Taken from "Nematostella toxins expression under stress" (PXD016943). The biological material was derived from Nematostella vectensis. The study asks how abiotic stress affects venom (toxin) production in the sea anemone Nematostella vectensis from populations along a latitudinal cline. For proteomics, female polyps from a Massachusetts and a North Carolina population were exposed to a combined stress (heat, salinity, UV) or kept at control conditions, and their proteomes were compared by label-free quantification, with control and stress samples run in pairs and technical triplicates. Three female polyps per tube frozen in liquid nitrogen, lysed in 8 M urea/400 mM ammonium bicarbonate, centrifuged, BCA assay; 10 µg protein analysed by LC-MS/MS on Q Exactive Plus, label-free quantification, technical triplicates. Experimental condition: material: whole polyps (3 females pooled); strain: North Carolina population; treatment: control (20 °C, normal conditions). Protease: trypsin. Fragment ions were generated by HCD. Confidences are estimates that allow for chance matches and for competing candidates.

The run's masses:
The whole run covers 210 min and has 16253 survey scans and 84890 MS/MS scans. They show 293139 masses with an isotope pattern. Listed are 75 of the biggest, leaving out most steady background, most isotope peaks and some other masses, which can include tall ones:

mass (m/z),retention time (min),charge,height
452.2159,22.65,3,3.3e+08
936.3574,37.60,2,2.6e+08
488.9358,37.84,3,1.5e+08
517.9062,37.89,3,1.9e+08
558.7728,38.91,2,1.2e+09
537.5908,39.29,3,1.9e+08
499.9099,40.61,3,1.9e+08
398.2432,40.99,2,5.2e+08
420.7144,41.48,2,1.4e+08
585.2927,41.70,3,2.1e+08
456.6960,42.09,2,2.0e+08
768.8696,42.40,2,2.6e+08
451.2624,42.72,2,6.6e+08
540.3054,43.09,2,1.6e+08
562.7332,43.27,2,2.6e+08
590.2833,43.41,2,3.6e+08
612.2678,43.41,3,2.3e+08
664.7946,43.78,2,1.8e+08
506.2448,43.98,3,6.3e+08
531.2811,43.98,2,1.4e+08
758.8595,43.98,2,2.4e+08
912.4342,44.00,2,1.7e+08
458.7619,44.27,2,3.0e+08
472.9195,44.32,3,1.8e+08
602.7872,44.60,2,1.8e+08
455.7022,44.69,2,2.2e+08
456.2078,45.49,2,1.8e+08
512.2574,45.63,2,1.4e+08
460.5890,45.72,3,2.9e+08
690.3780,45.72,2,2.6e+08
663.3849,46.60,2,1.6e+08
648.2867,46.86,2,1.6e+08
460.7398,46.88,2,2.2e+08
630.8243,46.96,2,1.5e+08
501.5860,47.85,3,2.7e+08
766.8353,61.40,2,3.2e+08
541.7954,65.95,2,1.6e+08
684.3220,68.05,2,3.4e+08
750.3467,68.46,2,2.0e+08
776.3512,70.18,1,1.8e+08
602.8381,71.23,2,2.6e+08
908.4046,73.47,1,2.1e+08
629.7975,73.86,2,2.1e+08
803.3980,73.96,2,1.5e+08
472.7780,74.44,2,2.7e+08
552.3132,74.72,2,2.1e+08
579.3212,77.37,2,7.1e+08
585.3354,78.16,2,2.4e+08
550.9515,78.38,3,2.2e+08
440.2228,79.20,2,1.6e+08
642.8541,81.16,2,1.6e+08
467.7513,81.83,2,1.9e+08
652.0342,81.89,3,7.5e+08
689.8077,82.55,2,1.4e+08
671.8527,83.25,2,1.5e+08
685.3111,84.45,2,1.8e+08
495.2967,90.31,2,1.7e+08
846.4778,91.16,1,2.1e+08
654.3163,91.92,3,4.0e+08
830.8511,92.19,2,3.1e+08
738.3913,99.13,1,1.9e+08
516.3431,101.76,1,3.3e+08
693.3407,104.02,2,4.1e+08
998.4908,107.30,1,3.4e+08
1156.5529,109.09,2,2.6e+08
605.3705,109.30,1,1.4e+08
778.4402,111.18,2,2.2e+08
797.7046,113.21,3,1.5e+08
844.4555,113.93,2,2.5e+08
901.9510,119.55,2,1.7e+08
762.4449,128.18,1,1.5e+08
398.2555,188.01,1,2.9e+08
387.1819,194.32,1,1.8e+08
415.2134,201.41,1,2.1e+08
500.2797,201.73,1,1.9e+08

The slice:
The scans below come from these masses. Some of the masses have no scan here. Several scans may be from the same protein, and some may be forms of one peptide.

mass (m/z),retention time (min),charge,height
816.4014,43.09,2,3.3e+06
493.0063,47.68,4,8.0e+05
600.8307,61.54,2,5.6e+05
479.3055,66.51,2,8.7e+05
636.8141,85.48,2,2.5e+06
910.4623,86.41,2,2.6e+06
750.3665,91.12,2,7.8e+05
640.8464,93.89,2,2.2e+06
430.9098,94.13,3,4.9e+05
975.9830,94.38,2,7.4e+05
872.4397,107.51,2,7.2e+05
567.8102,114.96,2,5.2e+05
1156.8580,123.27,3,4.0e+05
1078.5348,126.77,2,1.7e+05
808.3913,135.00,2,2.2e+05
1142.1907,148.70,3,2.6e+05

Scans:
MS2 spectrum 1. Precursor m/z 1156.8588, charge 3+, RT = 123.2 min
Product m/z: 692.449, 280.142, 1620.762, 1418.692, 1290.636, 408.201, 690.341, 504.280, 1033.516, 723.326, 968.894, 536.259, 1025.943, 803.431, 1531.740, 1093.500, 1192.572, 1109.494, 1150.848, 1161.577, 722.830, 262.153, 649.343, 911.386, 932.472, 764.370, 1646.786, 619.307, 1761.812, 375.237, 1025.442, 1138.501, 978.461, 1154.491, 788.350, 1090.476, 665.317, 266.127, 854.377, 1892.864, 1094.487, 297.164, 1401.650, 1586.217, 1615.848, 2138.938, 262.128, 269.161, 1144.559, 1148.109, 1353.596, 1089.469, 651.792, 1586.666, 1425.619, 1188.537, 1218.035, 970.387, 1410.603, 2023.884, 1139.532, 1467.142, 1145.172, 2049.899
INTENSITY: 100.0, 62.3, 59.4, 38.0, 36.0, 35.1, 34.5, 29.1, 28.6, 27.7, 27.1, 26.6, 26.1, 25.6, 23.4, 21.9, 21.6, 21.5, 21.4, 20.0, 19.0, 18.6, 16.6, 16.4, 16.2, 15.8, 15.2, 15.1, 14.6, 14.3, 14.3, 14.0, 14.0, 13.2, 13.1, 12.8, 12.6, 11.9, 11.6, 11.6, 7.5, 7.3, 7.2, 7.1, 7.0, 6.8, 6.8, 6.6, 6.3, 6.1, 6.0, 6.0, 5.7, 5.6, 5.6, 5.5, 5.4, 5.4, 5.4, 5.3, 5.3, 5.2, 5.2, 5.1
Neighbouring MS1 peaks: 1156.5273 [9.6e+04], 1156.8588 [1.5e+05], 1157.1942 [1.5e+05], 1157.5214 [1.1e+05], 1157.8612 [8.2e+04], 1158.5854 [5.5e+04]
Sequence: AAHQQLDVDDVHDMMDDIQEQTELADEISR selected as M+1
Match probability: 0.99
Fragment annotation: b3-H2O (262.128) | y2 (262.153) | internal-HQ (266.127) | b3 (280.142) | y3 (375.237) | b4 (408.201) | y4 (504.280) | b5 (536.259) | y5 (619.307) | b6 (649.343) | b12^2 (665.317) | y6 (690.341) | b13^2 (722.830) | b13^2 isotope (723.326) | b7 (764.370) | b14^2 (788.350) | y7 (803.431) | b16^2 (911.386) | y8 (932.472) | b17^2 (968.894) | b9 (978.461) | b18^2 (1025.442) | b18^2 isotope (1025.943) | y9 (1033.516) | b19^2 (1089.469) | b10 (1093.500) | y19^2 (1138.501) | y10-NH3 (1144.559) | precursor-NH3^3 (1150.848) | y10 (1161.577) | b11 (1192.572) | b21^2 (1218.035) | y11 (1290.636) | y12-NH3 (1401.650) | y12 (1418.692) | y27-NH3^2 (1586.217) | y14 (1646.786) | y15 (1761.812) | y16 (1892.864) | y17 (2023.884) | b18 (2049.899) | y18 (2138.938)

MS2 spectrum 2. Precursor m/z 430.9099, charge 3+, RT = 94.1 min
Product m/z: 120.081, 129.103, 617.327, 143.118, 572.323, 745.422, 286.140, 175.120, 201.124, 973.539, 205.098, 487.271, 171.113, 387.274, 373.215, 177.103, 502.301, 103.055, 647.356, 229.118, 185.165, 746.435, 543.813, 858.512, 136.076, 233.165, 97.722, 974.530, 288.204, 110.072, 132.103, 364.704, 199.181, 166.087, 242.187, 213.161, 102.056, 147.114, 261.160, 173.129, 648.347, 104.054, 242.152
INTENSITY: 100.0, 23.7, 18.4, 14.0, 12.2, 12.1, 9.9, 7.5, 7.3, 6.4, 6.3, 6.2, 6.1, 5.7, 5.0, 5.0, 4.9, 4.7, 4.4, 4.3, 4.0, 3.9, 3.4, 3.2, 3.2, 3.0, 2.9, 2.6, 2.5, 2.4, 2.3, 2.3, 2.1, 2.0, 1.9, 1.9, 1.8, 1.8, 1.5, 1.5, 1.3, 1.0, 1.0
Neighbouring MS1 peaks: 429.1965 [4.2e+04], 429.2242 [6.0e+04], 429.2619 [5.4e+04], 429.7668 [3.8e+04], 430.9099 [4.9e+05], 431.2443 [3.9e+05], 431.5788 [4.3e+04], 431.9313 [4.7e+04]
Sequence: FGIDLKDDVIR
Match probability: 0.99
Fragment annotation: imm(F) (120.081) | internal-GI-CO (143.118) | internal-GI (171.113) | y1 (175.120) | a2 (177.103) | internal-VI-CO (185.165) | internal-ID-CO (201.124) | b2 (205.098) | internal-VI (213.161) | internal-ID (229.118) | internal-LK (242.187) | internal-GID (286.140) | y2 (288.204) | y6-NH3^2 (364.704) | y6^2 (373.215) | y3 (387.274) | y8^2 (487.271) | y4 (502.301) | y9^2 (543.813) | y10^2 (572.323) | y5 (617.327) | y6 (745.422) | y7 (858.512) | y8 (973.539)

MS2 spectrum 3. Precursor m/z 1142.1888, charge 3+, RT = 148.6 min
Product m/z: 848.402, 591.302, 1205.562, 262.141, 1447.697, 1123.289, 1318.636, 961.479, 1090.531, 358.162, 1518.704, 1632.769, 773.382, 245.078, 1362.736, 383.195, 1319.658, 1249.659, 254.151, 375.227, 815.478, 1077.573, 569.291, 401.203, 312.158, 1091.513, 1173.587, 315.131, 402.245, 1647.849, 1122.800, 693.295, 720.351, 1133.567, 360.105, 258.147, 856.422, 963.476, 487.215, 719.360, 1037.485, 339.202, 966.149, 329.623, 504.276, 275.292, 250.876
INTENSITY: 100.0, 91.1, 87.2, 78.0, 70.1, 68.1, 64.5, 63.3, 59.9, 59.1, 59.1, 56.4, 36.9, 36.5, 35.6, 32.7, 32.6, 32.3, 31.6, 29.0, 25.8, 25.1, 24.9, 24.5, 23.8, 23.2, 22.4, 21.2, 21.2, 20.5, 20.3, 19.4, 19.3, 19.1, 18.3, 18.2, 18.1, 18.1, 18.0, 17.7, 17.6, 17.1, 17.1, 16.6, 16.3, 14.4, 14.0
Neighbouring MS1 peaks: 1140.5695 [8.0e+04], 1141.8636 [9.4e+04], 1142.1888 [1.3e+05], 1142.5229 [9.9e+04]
Sequence: AISEPAGFGMDIDEDELNAELDELEQSEIDK selected as M+2
Match probability: 0.95
Fragment annotation: internal-DE (245.078) | b3-H2O (254.151) | y2 (262.141) | internal-NAE (315.131) | internal-IDE (358.162) | internal-DED (360.105) | y3 (375.227) | b4-H2O (383.195) | b4 (401.203) | y4 (504.276) | b6 (569.291) | y5 (591.302) | y6 (719.360) | b8 (773.382) | y7 (848.402) | y8 (961.479) | y9 (1090.531) | y10 (1205.562) | y11 (1318.636) | y12 (1447.697) | y13 (1518.704) | y14 (1632.769)

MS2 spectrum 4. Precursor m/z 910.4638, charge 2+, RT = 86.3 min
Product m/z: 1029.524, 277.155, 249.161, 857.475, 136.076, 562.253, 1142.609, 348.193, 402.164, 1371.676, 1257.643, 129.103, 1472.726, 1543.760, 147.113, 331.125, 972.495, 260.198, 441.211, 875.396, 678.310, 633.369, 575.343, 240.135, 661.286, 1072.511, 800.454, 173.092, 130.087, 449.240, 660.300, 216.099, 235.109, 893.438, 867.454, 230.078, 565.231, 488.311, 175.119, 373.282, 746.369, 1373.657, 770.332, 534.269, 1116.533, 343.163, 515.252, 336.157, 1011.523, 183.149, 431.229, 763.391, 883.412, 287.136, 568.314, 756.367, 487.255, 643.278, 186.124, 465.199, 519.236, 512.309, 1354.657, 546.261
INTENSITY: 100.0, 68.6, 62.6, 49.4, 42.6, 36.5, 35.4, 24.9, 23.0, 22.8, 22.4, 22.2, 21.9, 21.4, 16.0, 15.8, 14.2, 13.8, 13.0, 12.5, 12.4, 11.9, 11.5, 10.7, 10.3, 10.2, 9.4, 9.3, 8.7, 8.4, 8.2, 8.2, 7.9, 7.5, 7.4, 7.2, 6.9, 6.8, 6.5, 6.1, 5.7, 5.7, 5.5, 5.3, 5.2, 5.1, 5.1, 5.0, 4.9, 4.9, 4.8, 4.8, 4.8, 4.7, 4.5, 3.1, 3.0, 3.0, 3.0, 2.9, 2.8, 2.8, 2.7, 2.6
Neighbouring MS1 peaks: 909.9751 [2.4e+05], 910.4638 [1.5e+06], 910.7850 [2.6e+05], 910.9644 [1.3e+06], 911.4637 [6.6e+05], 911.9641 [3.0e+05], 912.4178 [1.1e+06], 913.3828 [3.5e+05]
Sequence: IYATNDIGDGPQSDIIK
Match probability: 0.99
Fragment annotation: y1-H2O (129.103) | y1-NH3 (130.087) | imm(Y) (136.076) | y1 (147.113) | internal-AT (173.092) | internal-TN (216.099) | internal-ND (230.078) | internal-YA (235.109) | a2 (249.161) | y2 (260.198) | b2 (277.155) | internal-ATN (287.136) | internal-TND (331.125) | internal-YAT (336.157) | internal-NDI (343.163) | b3 (348.193) | y3 (373.282) | internal-ATND (402.164) | b4-H2O (431.229) | b4 (449.240) | y4 (488.311) | b5-NH3 (546.261) | y5 (575.343) | b6-H2O (660.300) | b6-NH3 (661.286) | b6 (678.310) | y7 (800.454) | y8 (857.475) | y9 (972.495) | y10-H2O (1011.523) | y10 (1029.524) | y11 (1142.609) | y12 (1257.643) | y13-NH3 (1354.657) | y13 (1371.676) | y14 (1472.726) | y15 (1543.760)

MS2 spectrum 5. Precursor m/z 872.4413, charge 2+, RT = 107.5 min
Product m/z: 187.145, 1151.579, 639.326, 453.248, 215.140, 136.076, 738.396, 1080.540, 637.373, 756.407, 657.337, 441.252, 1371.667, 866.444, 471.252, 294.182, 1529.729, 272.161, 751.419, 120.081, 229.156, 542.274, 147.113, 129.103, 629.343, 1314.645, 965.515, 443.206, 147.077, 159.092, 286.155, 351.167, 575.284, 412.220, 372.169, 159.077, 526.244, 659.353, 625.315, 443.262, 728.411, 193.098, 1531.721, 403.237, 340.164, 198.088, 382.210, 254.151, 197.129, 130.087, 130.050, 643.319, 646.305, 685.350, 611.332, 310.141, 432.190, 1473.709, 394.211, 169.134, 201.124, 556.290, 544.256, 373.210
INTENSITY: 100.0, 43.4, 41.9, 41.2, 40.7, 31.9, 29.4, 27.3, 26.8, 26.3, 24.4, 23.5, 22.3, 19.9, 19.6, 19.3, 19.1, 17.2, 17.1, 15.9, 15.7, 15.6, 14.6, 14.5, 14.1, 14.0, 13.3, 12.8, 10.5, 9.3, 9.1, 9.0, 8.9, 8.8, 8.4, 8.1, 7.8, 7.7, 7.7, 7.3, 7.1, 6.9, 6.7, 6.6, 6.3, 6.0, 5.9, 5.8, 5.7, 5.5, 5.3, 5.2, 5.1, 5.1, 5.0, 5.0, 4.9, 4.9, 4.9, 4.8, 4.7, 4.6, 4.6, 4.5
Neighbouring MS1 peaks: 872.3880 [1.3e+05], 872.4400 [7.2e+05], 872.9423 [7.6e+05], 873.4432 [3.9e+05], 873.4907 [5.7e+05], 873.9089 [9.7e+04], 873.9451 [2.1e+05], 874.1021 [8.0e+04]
Sequence: TLGTGYADVDNPVFFK
Match probability: 0.99
Fragment annotation: imm(F) (120.081) | y1-H2O (129.103) | y1-NH3 (130.087) | imm(Y) (136.076) | y1 (147.113) | internal-GT (159.077) | a2 (187.145) | b2-H2O (197.129) | b2 (215.140) | b3-H2O (254.151) | b3 (272.161) | y2 (294.182) | b4 (373.210) | b5-H2O (412.220) | y3 (441.252) | b6-H2O (575.284) | y5 (637.373) | y6 (751.419) | y7 (866.444) | y8 (965.515) | y9 (1080.540) | y10 (1151.579) | y11 (1314.645) | y12 (1371.667) | y14 (1529.729)

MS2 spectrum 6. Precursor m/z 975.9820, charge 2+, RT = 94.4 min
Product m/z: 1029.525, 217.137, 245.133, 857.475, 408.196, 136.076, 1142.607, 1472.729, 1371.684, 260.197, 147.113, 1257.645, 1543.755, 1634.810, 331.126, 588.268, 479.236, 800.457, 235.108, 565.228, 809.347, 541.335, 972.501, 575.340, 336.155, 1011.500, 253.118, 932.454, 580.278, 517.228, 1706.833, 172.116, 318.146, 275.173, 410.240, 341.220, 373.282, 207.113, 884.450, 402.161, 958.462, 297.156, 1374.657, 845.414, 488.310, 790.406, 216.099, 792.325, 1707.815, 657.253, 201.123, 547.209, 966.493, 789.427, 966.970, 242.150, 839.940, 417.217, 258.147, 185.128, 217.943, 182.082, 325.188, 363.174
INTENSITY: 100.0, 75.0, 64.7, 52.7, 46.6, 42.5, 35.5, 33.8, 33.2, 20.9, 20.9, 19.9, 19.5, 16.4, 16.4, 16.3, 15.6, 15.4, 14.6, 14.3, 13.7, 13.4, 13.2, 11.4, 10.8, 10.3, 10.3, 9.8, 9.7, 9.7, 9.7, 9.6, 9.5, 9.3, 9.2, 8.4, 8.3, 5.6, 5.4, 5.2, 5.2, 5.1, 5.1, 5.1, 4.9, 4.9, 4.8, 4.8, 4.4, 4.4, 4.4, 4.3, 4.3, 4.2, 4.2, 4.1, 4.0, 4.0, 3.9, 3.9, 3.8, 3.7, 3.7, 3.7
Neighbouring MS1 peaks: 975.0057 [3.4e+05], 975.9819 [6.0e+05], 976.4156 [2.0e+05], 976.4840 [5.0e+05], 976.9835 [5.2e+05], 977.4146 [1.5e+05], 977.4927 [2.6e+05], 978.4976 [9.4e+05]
Against scan 4, this peptide measures about 131.04 Da heavier. Shared peaks include that scan's y8, y9, y10, y11, y12, y13, y14 and y15. Shifted by that mass: that scan's b2 to 408.196 (b3 here), b3 to 479.236 (b4 here), b4 to 580.278 (b5 here), b6 to 809.347 (b7 here).
Sequence: MIYATNDIGDGPQSDIIK
Match probability: 0.99
Fragment annotation: imm(Y) (136.076) | y1 (147.113) | internal-YA-CO (207.113) | internal-TN (216.099) | a2 (217.137) | internal-YA (235.108) | b2 (245.133) | y2 (260.197) | internal-YAT-H2O (318.146) | internal-TND (331.126) | internal-YAT (336.155) | y3 (373.282) | internal-ATND (402.161) | b3 (408.196) | b4 (479.236) | y4 (488.310) | y5 (575.340) | b5 (580.278) | b7-NH3 (792.325) | y7 (800.457) | b7 (809.347) | y16-NH3^2 (845.414) | y8 (857.475) | precursor-H2O^2 (966.970) | y9 (972.501) | y10 (1029.525) | y11 (1142.607) | y12 (1257.645) | y13 (1371.684) | y14 (1472.729) | y15 (1543.755) | y16 (1706.833)

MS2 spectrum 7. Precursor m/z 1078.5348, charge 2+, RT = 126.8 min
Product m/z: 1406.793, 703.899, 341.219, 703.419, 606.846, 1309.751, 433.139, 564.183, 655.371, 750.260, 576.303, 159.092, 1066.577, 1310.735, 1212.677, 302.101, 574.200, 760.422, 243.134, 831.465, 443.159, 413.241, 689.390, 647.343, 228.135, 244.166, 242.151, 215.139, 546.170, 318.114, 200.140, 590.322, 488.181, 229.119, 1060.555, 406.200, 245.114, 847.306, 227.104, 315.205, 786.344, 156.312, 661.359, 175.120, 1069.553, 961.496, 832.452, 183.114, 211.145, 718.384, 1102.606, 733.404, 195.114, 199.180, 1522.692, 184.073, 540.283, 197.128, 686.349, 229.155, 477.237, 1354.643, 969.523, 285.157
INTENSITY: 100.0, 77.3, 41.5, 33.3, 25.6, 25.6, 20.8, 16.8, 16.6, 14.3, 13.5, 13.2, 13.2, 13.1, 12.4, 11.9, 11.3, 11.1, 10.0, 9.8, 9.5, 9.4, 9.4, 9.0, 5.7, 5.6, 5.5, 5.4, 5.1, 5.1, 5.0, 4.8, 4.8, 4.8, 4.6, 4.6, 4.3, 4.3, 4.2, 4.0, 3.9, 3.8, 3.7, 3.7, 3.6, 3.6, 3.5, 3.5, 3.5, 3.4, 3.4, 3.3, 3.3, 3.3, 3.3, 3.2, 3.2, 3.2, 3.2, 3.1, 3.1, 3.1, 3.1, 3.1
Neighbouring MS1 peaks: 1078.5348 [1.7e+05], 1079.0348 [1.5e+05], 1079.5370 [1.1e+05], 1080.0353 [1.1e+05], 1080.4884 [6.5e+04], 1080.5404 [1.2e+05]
Sequence: DGEMMWPPPPIAMPPPAPPK
Match probability: 0.90
Fragment annotation: imm(W) (159.092) | internal-PP (195.114) | internal-PI (211.145) | y2 (244.166) | b3 (302.101) | internal-GEM (318.114) | y3 (341.219) | b4 (433.139) | b5-H2O (546.170) | b5 (564.183) | y12^2 (606.846) | y13^2 (655.371) | y7 (703.419) | y14^2 (703.899) | b6 (750.260) | b7 (847.306) | y12 (1212.677) | y13 (1309.751) | y14 (1406.793)

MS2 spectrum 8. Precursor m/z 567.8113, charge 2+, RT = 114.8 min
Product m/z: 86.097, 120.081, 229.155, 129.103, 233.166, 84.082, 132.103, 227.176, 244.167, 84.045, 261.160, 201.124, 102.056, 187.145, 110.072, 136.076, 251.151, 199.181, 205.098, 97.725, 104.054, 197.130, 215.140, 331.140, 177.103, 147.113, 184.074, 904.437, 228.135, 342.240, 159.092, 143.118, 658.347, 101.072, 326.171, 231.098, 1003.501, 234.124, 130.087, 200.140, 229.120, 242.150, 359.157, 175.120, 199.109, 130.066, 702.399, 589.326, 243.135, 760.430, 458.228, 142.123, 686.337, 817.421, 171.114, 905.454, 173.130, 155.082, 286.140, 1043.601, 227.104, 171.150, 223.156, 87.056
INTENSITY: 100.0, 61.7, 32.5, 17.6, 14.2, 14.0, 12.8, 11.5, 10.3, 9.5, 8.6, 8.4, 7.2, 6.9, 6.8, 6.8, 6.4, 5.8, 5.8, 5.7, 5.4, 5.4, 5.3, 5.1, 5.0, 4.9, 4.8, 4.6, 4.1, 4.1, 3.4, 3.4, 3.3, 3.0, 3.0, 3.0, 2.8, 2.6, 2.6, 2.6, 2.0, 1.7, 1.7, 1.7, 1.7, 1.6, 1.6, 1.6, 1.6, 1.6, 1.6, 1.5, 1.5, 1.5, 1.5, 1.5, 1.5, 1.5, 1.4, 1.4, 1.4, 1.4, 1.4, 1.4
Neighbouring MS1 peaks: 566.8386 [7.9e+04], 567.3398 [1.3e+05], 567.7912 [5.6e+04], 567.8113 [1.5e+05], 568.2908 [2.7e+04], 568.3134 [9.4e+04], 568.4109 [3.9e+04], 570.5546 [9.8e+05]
Against scan 2, this peptide measures about 156.10 Da lighter. Shared peaks include scan 2's b2. Shifted by that mass: that scan's y2 to 132.103 (y1 here), y6 to 589.326 (y5 here), y7 to 702.399 (y6 here), y8 to 817.421 (y7 here).
Sequence: FGIDLKDDVI
Match probability: 0.75
Fragment annotation: imm(K-NH3) (84.082) | imm(L/I) (86.097) | imm(F) (120.081) | y1 (132.103) | internal-GI-CO (143.118) | internal-GI (171.114) | a2 (177.103) | internal-ID-CO (201.124) | b2 (205.098) | internal-ID (229.120) | internal-GID (286.140) | internal-KDD (359.157) | y5 (589.326) | y6 (702.399) | y7 (817.421) | b8 (904.437) | b9 (1003.501)

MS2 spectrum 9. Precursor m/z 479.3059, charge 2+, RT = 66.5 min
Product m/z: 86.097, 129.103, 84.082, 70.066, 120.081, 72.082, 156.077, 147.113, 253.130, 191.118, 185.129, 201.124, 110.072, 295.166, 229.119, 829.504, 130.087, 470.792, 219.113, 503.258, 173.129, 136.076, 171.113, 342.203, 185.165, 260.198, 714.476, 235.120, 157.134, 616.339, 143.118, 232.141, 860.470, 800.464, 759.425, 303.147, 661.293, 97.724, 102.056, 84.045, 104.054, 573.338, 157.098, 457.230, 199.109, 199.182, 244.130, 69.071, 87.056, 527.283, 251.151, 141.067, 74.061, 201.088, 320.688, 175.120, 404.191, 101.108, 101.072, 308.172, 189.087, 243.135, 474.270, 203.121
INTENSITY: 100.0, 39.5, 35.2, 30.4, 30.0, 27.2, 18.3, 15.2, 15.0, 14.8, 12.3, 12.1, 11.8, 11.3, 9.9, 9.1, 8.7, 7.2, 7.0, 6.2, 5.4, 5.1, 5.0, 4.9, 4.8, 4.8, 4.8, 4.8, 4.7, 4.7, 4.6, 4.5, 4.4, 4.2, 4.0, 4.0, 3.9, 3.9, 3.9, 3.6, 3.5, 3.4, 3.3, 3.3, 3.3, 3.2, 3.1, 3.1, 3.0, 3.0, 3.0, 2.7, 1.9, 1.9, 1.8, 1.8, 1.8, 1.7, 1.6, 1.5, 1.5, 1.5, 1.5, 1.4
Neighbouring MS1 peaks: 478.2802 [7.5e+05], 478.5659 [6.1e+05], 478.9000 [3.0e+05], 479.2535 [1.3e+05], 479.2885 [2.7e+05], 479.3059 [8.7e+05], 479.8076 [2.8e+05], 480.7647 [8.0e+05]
Sequence: KDLVEILK
Match probability: 0.35
Fragment annotation: imm(V) (72.082) | imm(E-H2O) (84.045) | imm(K-NH3) (84.082) | imm(L/I) (86.097) | a1 (101.108) | imm(E) (102.056) | y1-H2O (129.103) | y1-NH3 (130.087) | y1 (147.113) | b2 (244.130) | y2 (260.198) | internal-LVE (342.203) | internal-DLVE (457.230) | precursor-NH3^2 (470.792) | y6 (714.476) | y7 (829.504)

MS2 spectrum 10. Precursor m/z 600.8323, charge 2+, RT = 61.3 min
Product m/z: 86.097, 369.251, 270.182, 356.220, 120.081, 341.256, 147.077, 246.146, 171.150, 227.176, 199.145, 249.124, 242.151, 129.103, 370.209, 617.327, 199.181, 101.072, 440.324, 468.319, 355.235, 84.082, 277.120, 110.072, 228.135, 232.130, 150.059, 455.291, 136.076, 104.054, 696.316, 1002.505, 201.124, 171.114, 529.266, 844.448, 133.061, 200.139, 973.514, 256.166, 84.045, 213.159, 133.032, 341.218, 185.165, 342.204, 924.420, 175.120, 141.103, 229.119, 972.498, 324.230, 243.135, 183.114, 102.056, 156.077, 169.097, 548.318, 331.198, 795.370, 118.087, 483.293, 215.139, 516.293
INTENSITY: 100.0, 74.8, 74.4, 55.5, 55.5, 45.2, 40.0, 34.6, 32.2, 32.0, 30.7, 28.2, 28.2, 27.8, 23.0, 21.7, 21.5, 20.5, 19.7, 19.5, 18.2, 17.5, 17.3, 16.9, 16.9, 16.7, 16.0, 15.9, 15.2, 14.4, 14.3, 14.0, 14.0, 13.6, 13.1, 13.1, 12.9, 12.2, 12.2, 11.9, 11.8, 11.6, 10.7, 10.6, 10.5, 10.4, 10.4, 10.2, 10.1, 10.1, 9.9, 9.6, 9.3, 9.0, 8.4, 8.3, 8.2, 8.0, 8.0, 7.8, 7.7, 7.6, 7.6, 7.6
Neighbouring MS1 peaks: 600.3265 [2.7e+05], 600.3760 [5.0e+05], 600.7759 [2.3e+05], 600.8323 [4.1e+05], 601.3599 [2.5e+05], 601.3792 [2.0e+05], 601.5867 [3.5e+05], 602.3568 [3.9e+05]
Sequence: VVIEEGAGLDAK
Match probability: 0.60
Fragment annotation: imm(E-H2O) (84.045) | imm(K-NH3) (84.082) | imm(L/I) (86.097) | imm(E) (102.056) | y1-H2O (129.103) | a2 (171.150) | b2 (199.145) | y2-H2O (200.139) | y2-NH3 (201.124) | y10 (1002.505)

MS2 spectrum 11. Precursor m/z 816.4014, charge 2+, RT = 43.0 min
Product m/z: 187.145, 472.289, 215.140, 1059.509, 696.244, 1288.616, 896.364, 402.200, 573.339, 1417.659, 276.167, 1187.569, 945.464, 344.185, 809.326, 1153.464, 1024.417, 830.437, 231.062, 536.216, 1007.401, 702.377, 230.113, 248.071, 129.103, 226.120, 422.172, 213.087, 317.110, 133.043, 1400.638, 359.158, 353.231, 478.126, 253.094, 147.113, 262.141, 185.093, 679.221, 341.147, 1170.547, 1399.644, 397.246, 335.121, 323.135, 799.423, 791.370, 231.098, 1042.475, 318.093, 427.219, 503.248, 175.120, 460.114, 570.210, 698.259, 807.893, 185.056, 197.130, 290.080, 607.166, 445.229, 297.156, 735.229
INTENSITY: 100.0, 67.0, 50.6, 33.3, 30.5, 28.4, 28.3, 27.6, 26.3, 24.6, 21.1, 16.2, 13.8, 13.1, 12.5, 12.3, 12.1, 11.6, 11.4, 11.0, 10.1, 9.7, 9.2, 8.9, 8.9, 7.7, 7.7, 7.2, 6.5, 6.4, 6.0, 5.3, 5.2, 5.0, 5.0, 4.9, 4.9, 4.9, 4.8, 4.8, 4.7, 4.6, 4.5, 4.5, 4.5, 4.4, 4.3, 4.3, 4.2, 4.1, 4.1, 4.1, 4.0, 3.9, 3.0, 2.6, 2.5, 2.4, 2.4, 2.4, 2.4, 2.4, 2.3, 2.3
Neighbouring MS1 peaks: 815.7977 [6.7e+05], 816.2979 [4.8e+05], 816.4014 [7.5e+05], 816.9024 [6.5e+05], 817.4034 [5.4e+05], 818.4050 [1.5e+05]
Sequence: TIETQNDQETPVRT
Match probability: 0.99
Fragment annotation: a2 (187.145) | b2-H2O (197.130) | internal-ET-H2O (213.087) | b2 (215.140) | internal-TQ (230.113) | internal-ET (231.098) | y2 (276.167) | internal-ETQ-H2O (341.147) | b3 (344.185) | internal-PVR (353.231) | internal-ETQ (359.158) | b4-H2O (427.219) | b4 (445.229) | y4 (472.289) | y5 (573.339) | y6 (702.377) | precursor-NH3^2 (807.893) | y7 (830.437) | y8 (945.464) | y9-NH3 (1042.475) | y9 (1059.509) | y10-NH3 (1170.547) | y10 (1187.569) | y11 (1288.616) | y12-H2O (1399.644) | y12-NH3 (1400.638) | y12 (1417.659)

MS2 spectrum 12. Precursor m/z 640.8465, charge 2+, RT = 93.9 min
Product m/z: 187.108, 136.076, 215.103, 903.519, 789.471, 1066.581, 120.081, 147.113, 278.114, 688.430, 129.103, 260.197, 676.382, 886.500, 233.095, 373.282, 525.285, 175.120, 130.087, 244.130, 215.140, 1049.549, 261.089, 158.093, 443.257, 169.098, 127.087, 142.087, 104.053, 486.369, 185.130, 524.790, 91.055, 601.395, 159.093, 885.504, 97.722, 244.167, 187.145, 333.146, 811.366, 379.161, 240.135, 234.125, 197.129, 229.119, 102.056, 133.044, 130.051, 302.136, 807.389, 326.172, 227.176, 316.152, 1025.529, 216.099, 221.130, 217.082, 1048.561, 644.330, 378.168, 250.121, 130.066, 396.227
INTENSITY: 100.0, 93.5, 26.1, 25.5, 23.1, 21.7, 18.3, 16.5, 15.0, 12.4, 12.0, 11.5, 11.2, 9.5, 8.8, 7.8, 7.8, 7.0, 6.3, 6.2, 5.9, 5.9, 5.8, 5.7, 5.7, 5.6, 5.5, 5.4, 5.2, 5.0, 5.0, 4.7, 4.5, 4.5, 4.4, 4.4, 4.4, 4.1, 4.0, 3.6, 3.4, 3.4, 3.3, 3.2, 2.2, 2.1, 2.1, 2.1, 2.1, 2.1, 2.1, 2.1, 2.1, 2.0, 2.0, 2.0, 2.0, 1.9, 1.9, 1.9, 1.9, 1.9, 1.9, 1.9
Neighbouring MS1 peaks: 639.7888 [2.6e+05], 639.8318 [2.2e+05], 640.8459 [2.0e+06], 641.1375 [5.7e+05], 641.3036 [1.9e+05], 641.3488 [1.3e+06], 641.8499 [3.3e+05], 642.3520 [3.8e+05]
Sequence: DVYNTSDIILK
Match probability: 0.99
Fragment annotation: y1-H2O (129.103) | y1-NH3 (130.087) | imm(Y) (136.076) | y1 (147.113) | a2 (187.108) | b2 (215.103) | internal-NT (216.099) | internal-II (227.176) | internal-DI (229.119) | internal-YN-CO (250.121) | y2 (260.197) | internal-YN (278.114) | internal-SDI (316.152) | y3 (373.282) | b3 (378.168) | internal-YNT (379.161) | y8-H2O^2 (443.257) | y4 (486.369) | y9-H2O^2 (524.790) | y9-NH3^2 (525.285) | y5 (601.395) | y6 (688.430) | y7 (789.471) | y8-H2O (885.504) | y8-NH3 (886.500) | y8 (903.519) | y9-H2O (1048.561) | y9-NH3 (1049.549) | y9 (1066.581)

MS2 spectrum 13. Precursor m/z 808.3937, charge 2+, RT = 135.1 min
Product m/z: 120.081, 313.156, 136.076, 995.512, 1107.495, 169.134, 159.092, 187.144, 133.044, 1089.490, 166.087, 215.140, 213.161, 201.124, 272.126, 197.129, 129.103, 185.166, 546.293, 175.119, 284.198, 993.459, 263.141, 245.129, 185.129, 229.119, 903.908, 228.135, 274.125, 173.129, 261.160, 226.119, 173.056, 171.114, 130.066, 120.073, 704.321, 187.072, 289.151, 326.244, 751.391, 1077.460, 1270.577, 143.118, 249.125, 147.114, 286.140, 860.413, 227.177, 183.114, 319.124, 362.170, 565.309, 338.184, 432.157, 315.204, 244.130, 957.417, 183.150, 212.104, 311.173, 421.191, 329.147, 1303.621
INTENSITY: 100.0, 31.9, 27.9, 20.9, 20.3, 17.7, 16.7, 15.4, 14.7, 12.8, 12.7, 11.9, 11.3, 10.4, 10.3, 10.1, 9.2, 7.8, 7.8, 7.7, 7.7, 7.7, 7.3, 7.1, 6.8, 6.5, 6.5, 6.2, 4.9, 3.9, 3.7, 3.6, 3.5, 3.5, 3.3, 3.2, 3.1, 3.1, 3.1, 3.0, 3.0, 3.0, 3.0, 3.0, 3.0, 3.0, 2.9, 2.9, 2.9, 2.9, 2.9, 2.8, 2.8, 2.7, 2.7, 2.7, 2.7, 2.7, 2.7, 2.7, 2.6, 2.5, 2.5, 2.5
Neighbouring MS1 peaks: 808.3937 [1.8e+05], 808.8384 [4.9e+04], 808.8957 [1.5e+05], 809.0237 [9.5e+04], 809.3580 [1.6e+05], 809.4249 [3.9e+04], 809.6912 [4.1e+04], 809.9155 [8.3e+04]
Relative to scan 5, the neutral mass is about 128.10 Da lighter. Shared peaks include scan 5's b2. Moved by the same mass: that scan's y2 to 166.087 (y1 here), y3 to 313.156 (y2 here).
Sequence: TLGTGYADVDNPVFF
Match probability: 0.70
Fragment annotation: imm(F) (120.081) | imm(Y) (136.076) | internal-LG-CO (143.118) | y1 (166.087) | internal-LG (171.114) | internal-AD (187.072) | a2 (187.144) | b2-H2O (197.129) | internal-NP (212.104) | b2 (215.140) | internal-ADV (286.140) | internal-NPV (311.173) | y2 (313.156) | internal-VDN (329.147) | b9-H2O (860.413) | b10 (993.459) | b11-H2O (1089.490) | b11 (1107.495) | b13 (1303.621)

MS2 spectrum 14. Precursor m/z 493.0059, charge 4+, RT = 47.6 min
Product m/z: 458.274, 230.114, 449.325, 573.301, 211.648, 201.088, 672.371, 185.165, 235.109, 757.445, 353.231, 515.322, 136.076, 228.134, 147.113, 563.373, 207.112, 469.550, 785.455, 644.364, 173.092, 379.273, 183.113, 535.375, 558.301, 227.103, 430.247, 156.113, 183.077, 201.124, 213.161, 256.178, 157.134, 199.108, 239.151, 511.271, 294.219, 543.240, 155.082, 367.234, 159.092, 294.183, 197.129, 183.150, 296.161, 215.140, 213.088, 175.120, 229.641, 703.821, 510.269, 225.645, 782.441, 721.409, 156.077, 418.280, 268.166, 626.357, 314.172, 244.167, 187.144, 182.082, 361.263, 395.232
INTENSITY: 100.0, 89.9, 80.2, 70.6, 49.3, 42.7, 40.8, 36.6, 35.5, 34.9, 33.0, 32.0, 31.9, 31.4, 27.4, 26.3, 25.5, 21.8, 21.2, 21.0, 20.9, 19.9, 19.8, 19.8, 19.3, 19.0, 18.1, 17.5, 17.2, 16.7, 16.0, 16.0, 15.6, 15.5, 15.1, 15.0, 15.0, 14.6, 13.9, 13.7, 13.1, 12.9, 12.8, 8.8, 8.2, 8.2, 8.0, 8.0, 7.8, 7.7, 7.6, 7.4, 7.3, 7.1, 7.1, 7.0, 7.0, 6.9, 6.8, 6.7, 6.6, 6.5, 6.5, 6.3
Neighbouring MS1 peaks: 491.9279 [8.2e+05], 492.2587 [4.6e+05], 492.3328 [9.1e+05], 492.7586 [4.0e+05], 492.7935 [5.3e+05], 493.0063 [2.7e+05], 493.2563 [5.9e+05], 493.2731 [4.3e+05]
Sequence: VRPPLPEEAEMMKEGQK
Match probability: 0.90
Fragment annotation: y1 (147.113) | b4^2 (225.645) | b2-NH3 (239.151) | b2 (256.178) | b3 (353.231) | b7^2 (395.232) | y12^3 (469.550) | a5 (535.375) | b5 (563.373) | y12^2 (703.821)

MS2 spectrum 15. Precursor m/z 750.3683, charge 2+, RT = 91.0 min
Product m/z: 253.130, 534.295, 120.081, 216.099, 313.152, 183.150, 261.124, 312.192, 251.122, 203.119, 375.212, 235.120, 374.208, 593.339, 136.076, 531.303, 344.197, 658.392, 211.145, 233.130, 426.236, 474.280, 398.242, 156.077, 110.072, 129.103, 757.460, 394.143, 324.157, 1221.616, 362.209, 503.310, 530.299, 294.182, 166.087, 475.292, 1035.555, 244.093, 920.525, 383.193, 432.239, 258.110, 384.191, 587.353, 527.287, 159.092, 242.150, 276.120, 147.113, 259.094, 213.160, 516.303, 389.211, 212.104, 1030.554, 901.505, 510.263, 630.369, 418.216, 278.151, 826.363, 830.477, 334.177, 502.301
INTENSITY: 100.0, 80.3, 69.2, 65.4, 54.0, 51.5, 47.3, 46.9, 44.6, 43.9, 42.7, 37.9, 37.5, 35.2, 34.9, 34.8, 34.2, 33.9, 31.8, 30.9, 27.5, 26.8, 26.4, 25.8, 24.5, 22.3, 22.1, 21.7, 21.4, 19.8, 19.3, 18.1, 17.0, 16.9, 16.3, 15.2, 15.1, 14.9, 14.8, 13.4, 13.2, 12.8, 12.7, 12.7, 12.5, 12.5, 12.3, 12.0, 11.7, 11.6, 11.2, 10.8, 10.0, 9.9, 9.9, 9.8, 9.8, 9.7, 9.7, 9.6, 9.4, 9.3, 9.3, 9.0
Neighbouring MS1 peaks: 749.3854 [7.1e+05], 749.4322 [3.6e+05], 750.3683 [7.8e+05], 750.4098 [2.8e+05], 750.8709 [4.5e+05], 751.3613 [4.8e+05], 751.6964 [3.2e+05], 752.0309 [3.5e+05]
Sequence: FMDADYVAAGAQIK
Match probability: 0.99
Fragment annotation: imm(F) (120.081) | y1-H2O (129.103) | imm(Y) (136.076) | y1 (147.113) | a2 (251.122) | b3 (394.143) | y6 (587.353) | y7 (658.392) | y8 (757.460) | y9 (920.525) | y10 (1035.555) | y12 (1221.616)

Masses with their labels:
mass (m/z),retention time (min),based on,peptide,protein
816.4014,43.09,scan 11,TIETQNDQETPVRT,Neuroglian (A7RT95)
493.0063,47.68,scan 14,VRPPLPEEAEMMKEGQK,"NAD(P) transhydrogenase, mitochondrial (A7SEI9)"
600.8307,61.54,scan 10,VVIEEGAGLDAK (uncertain),"NAD(P) transhydrogenase, mitochondrial (A7SEI9), if the peptide is right"
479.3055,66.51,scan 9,KDLVEILK (only a guess),"NAD(P) transhydrogenase, mitochondrial (A7SEI9), if the peptide is right"
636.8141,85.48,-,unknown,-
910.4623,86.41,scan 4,IYATNDIGDGPQSDIIK,Neuroglian (A7RT95)
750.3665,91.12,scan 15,FMDADYVAAGAQIK,"NAD(P) transhydrogenase, mitochondrial (A7SEI9)"
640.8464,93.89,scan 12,DVYNTSDIILK,"NAD(P) transhydrogenase, mitochondrial (A7SEI9)"
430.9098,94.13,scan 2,FGIDLKDDVIR,"NAD(P) transhydrogenase, mitochondrial (A7SEI9)"
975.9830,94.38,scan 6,MIYATNDIGDGPQSDIIK,Neuroglian (A7RT95)
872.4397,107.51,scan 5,TLGTGYADVDNPVFFK,"NAD(P) transhydrogenase, mitochondrial (A7SEI9)"
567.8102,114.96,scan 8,FGIDLKDDVI (uncertain),"NAD(P) transhydrogenase, mitochondrial (A7SEI9), if the peptide is right"
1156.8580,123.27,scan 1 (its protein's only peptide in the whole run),AAHQQLDVDDVHDMMDDIQEQTELADEISR selected as M+1,Charged multivesicular body protein 4b (A7RMK0) (rests on one peptide)
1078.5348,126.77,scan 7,DGEMMWPPPPIAMPPPAPPK,"NAD(P) transhydrogenase, mitochondrial (A7SEI9)"
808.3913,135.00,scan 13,TLGTGYADVDNPVFF (uncertain),"NAD(P) transhydrogenase, mitochondrial (A7SEI9), if the peptide is right"
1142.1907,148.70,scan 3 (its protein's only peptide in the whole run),AISEPAGFGMDIDEDELNAELDELEQSEIDK selected as M+2,Charged multivesicular body protein 4b (A7RMK0) (rests on one peptide)

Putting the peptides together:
- Scans 1 and 3: 2 peptides of Charged multivesicular body protein 4b (NEMVEDRAFT_v1g239385, A7RMK0). These scans cover residues 111-171 of its 215 residues.
- Scans 2, 5, 7, 12, 14 and 15: 6 peptides of NAD(P) transhydrogenase, mitochondrial (NEMVEDRAFT_v1g211039, A7SEI9). These scans cover residues 37-50, 54-81, 337-347, 354-373 and 962-977 of its 1005 residues. Scans 8, 9, 10 and 13 may belong here too.
- Scans 4, 6 and 11: 3 peptides of Neuroglian (NEMVEDRAFT_v1g240518, A7RT95). These scans cover residues 870-887 and 937-950 of its 1349 residues.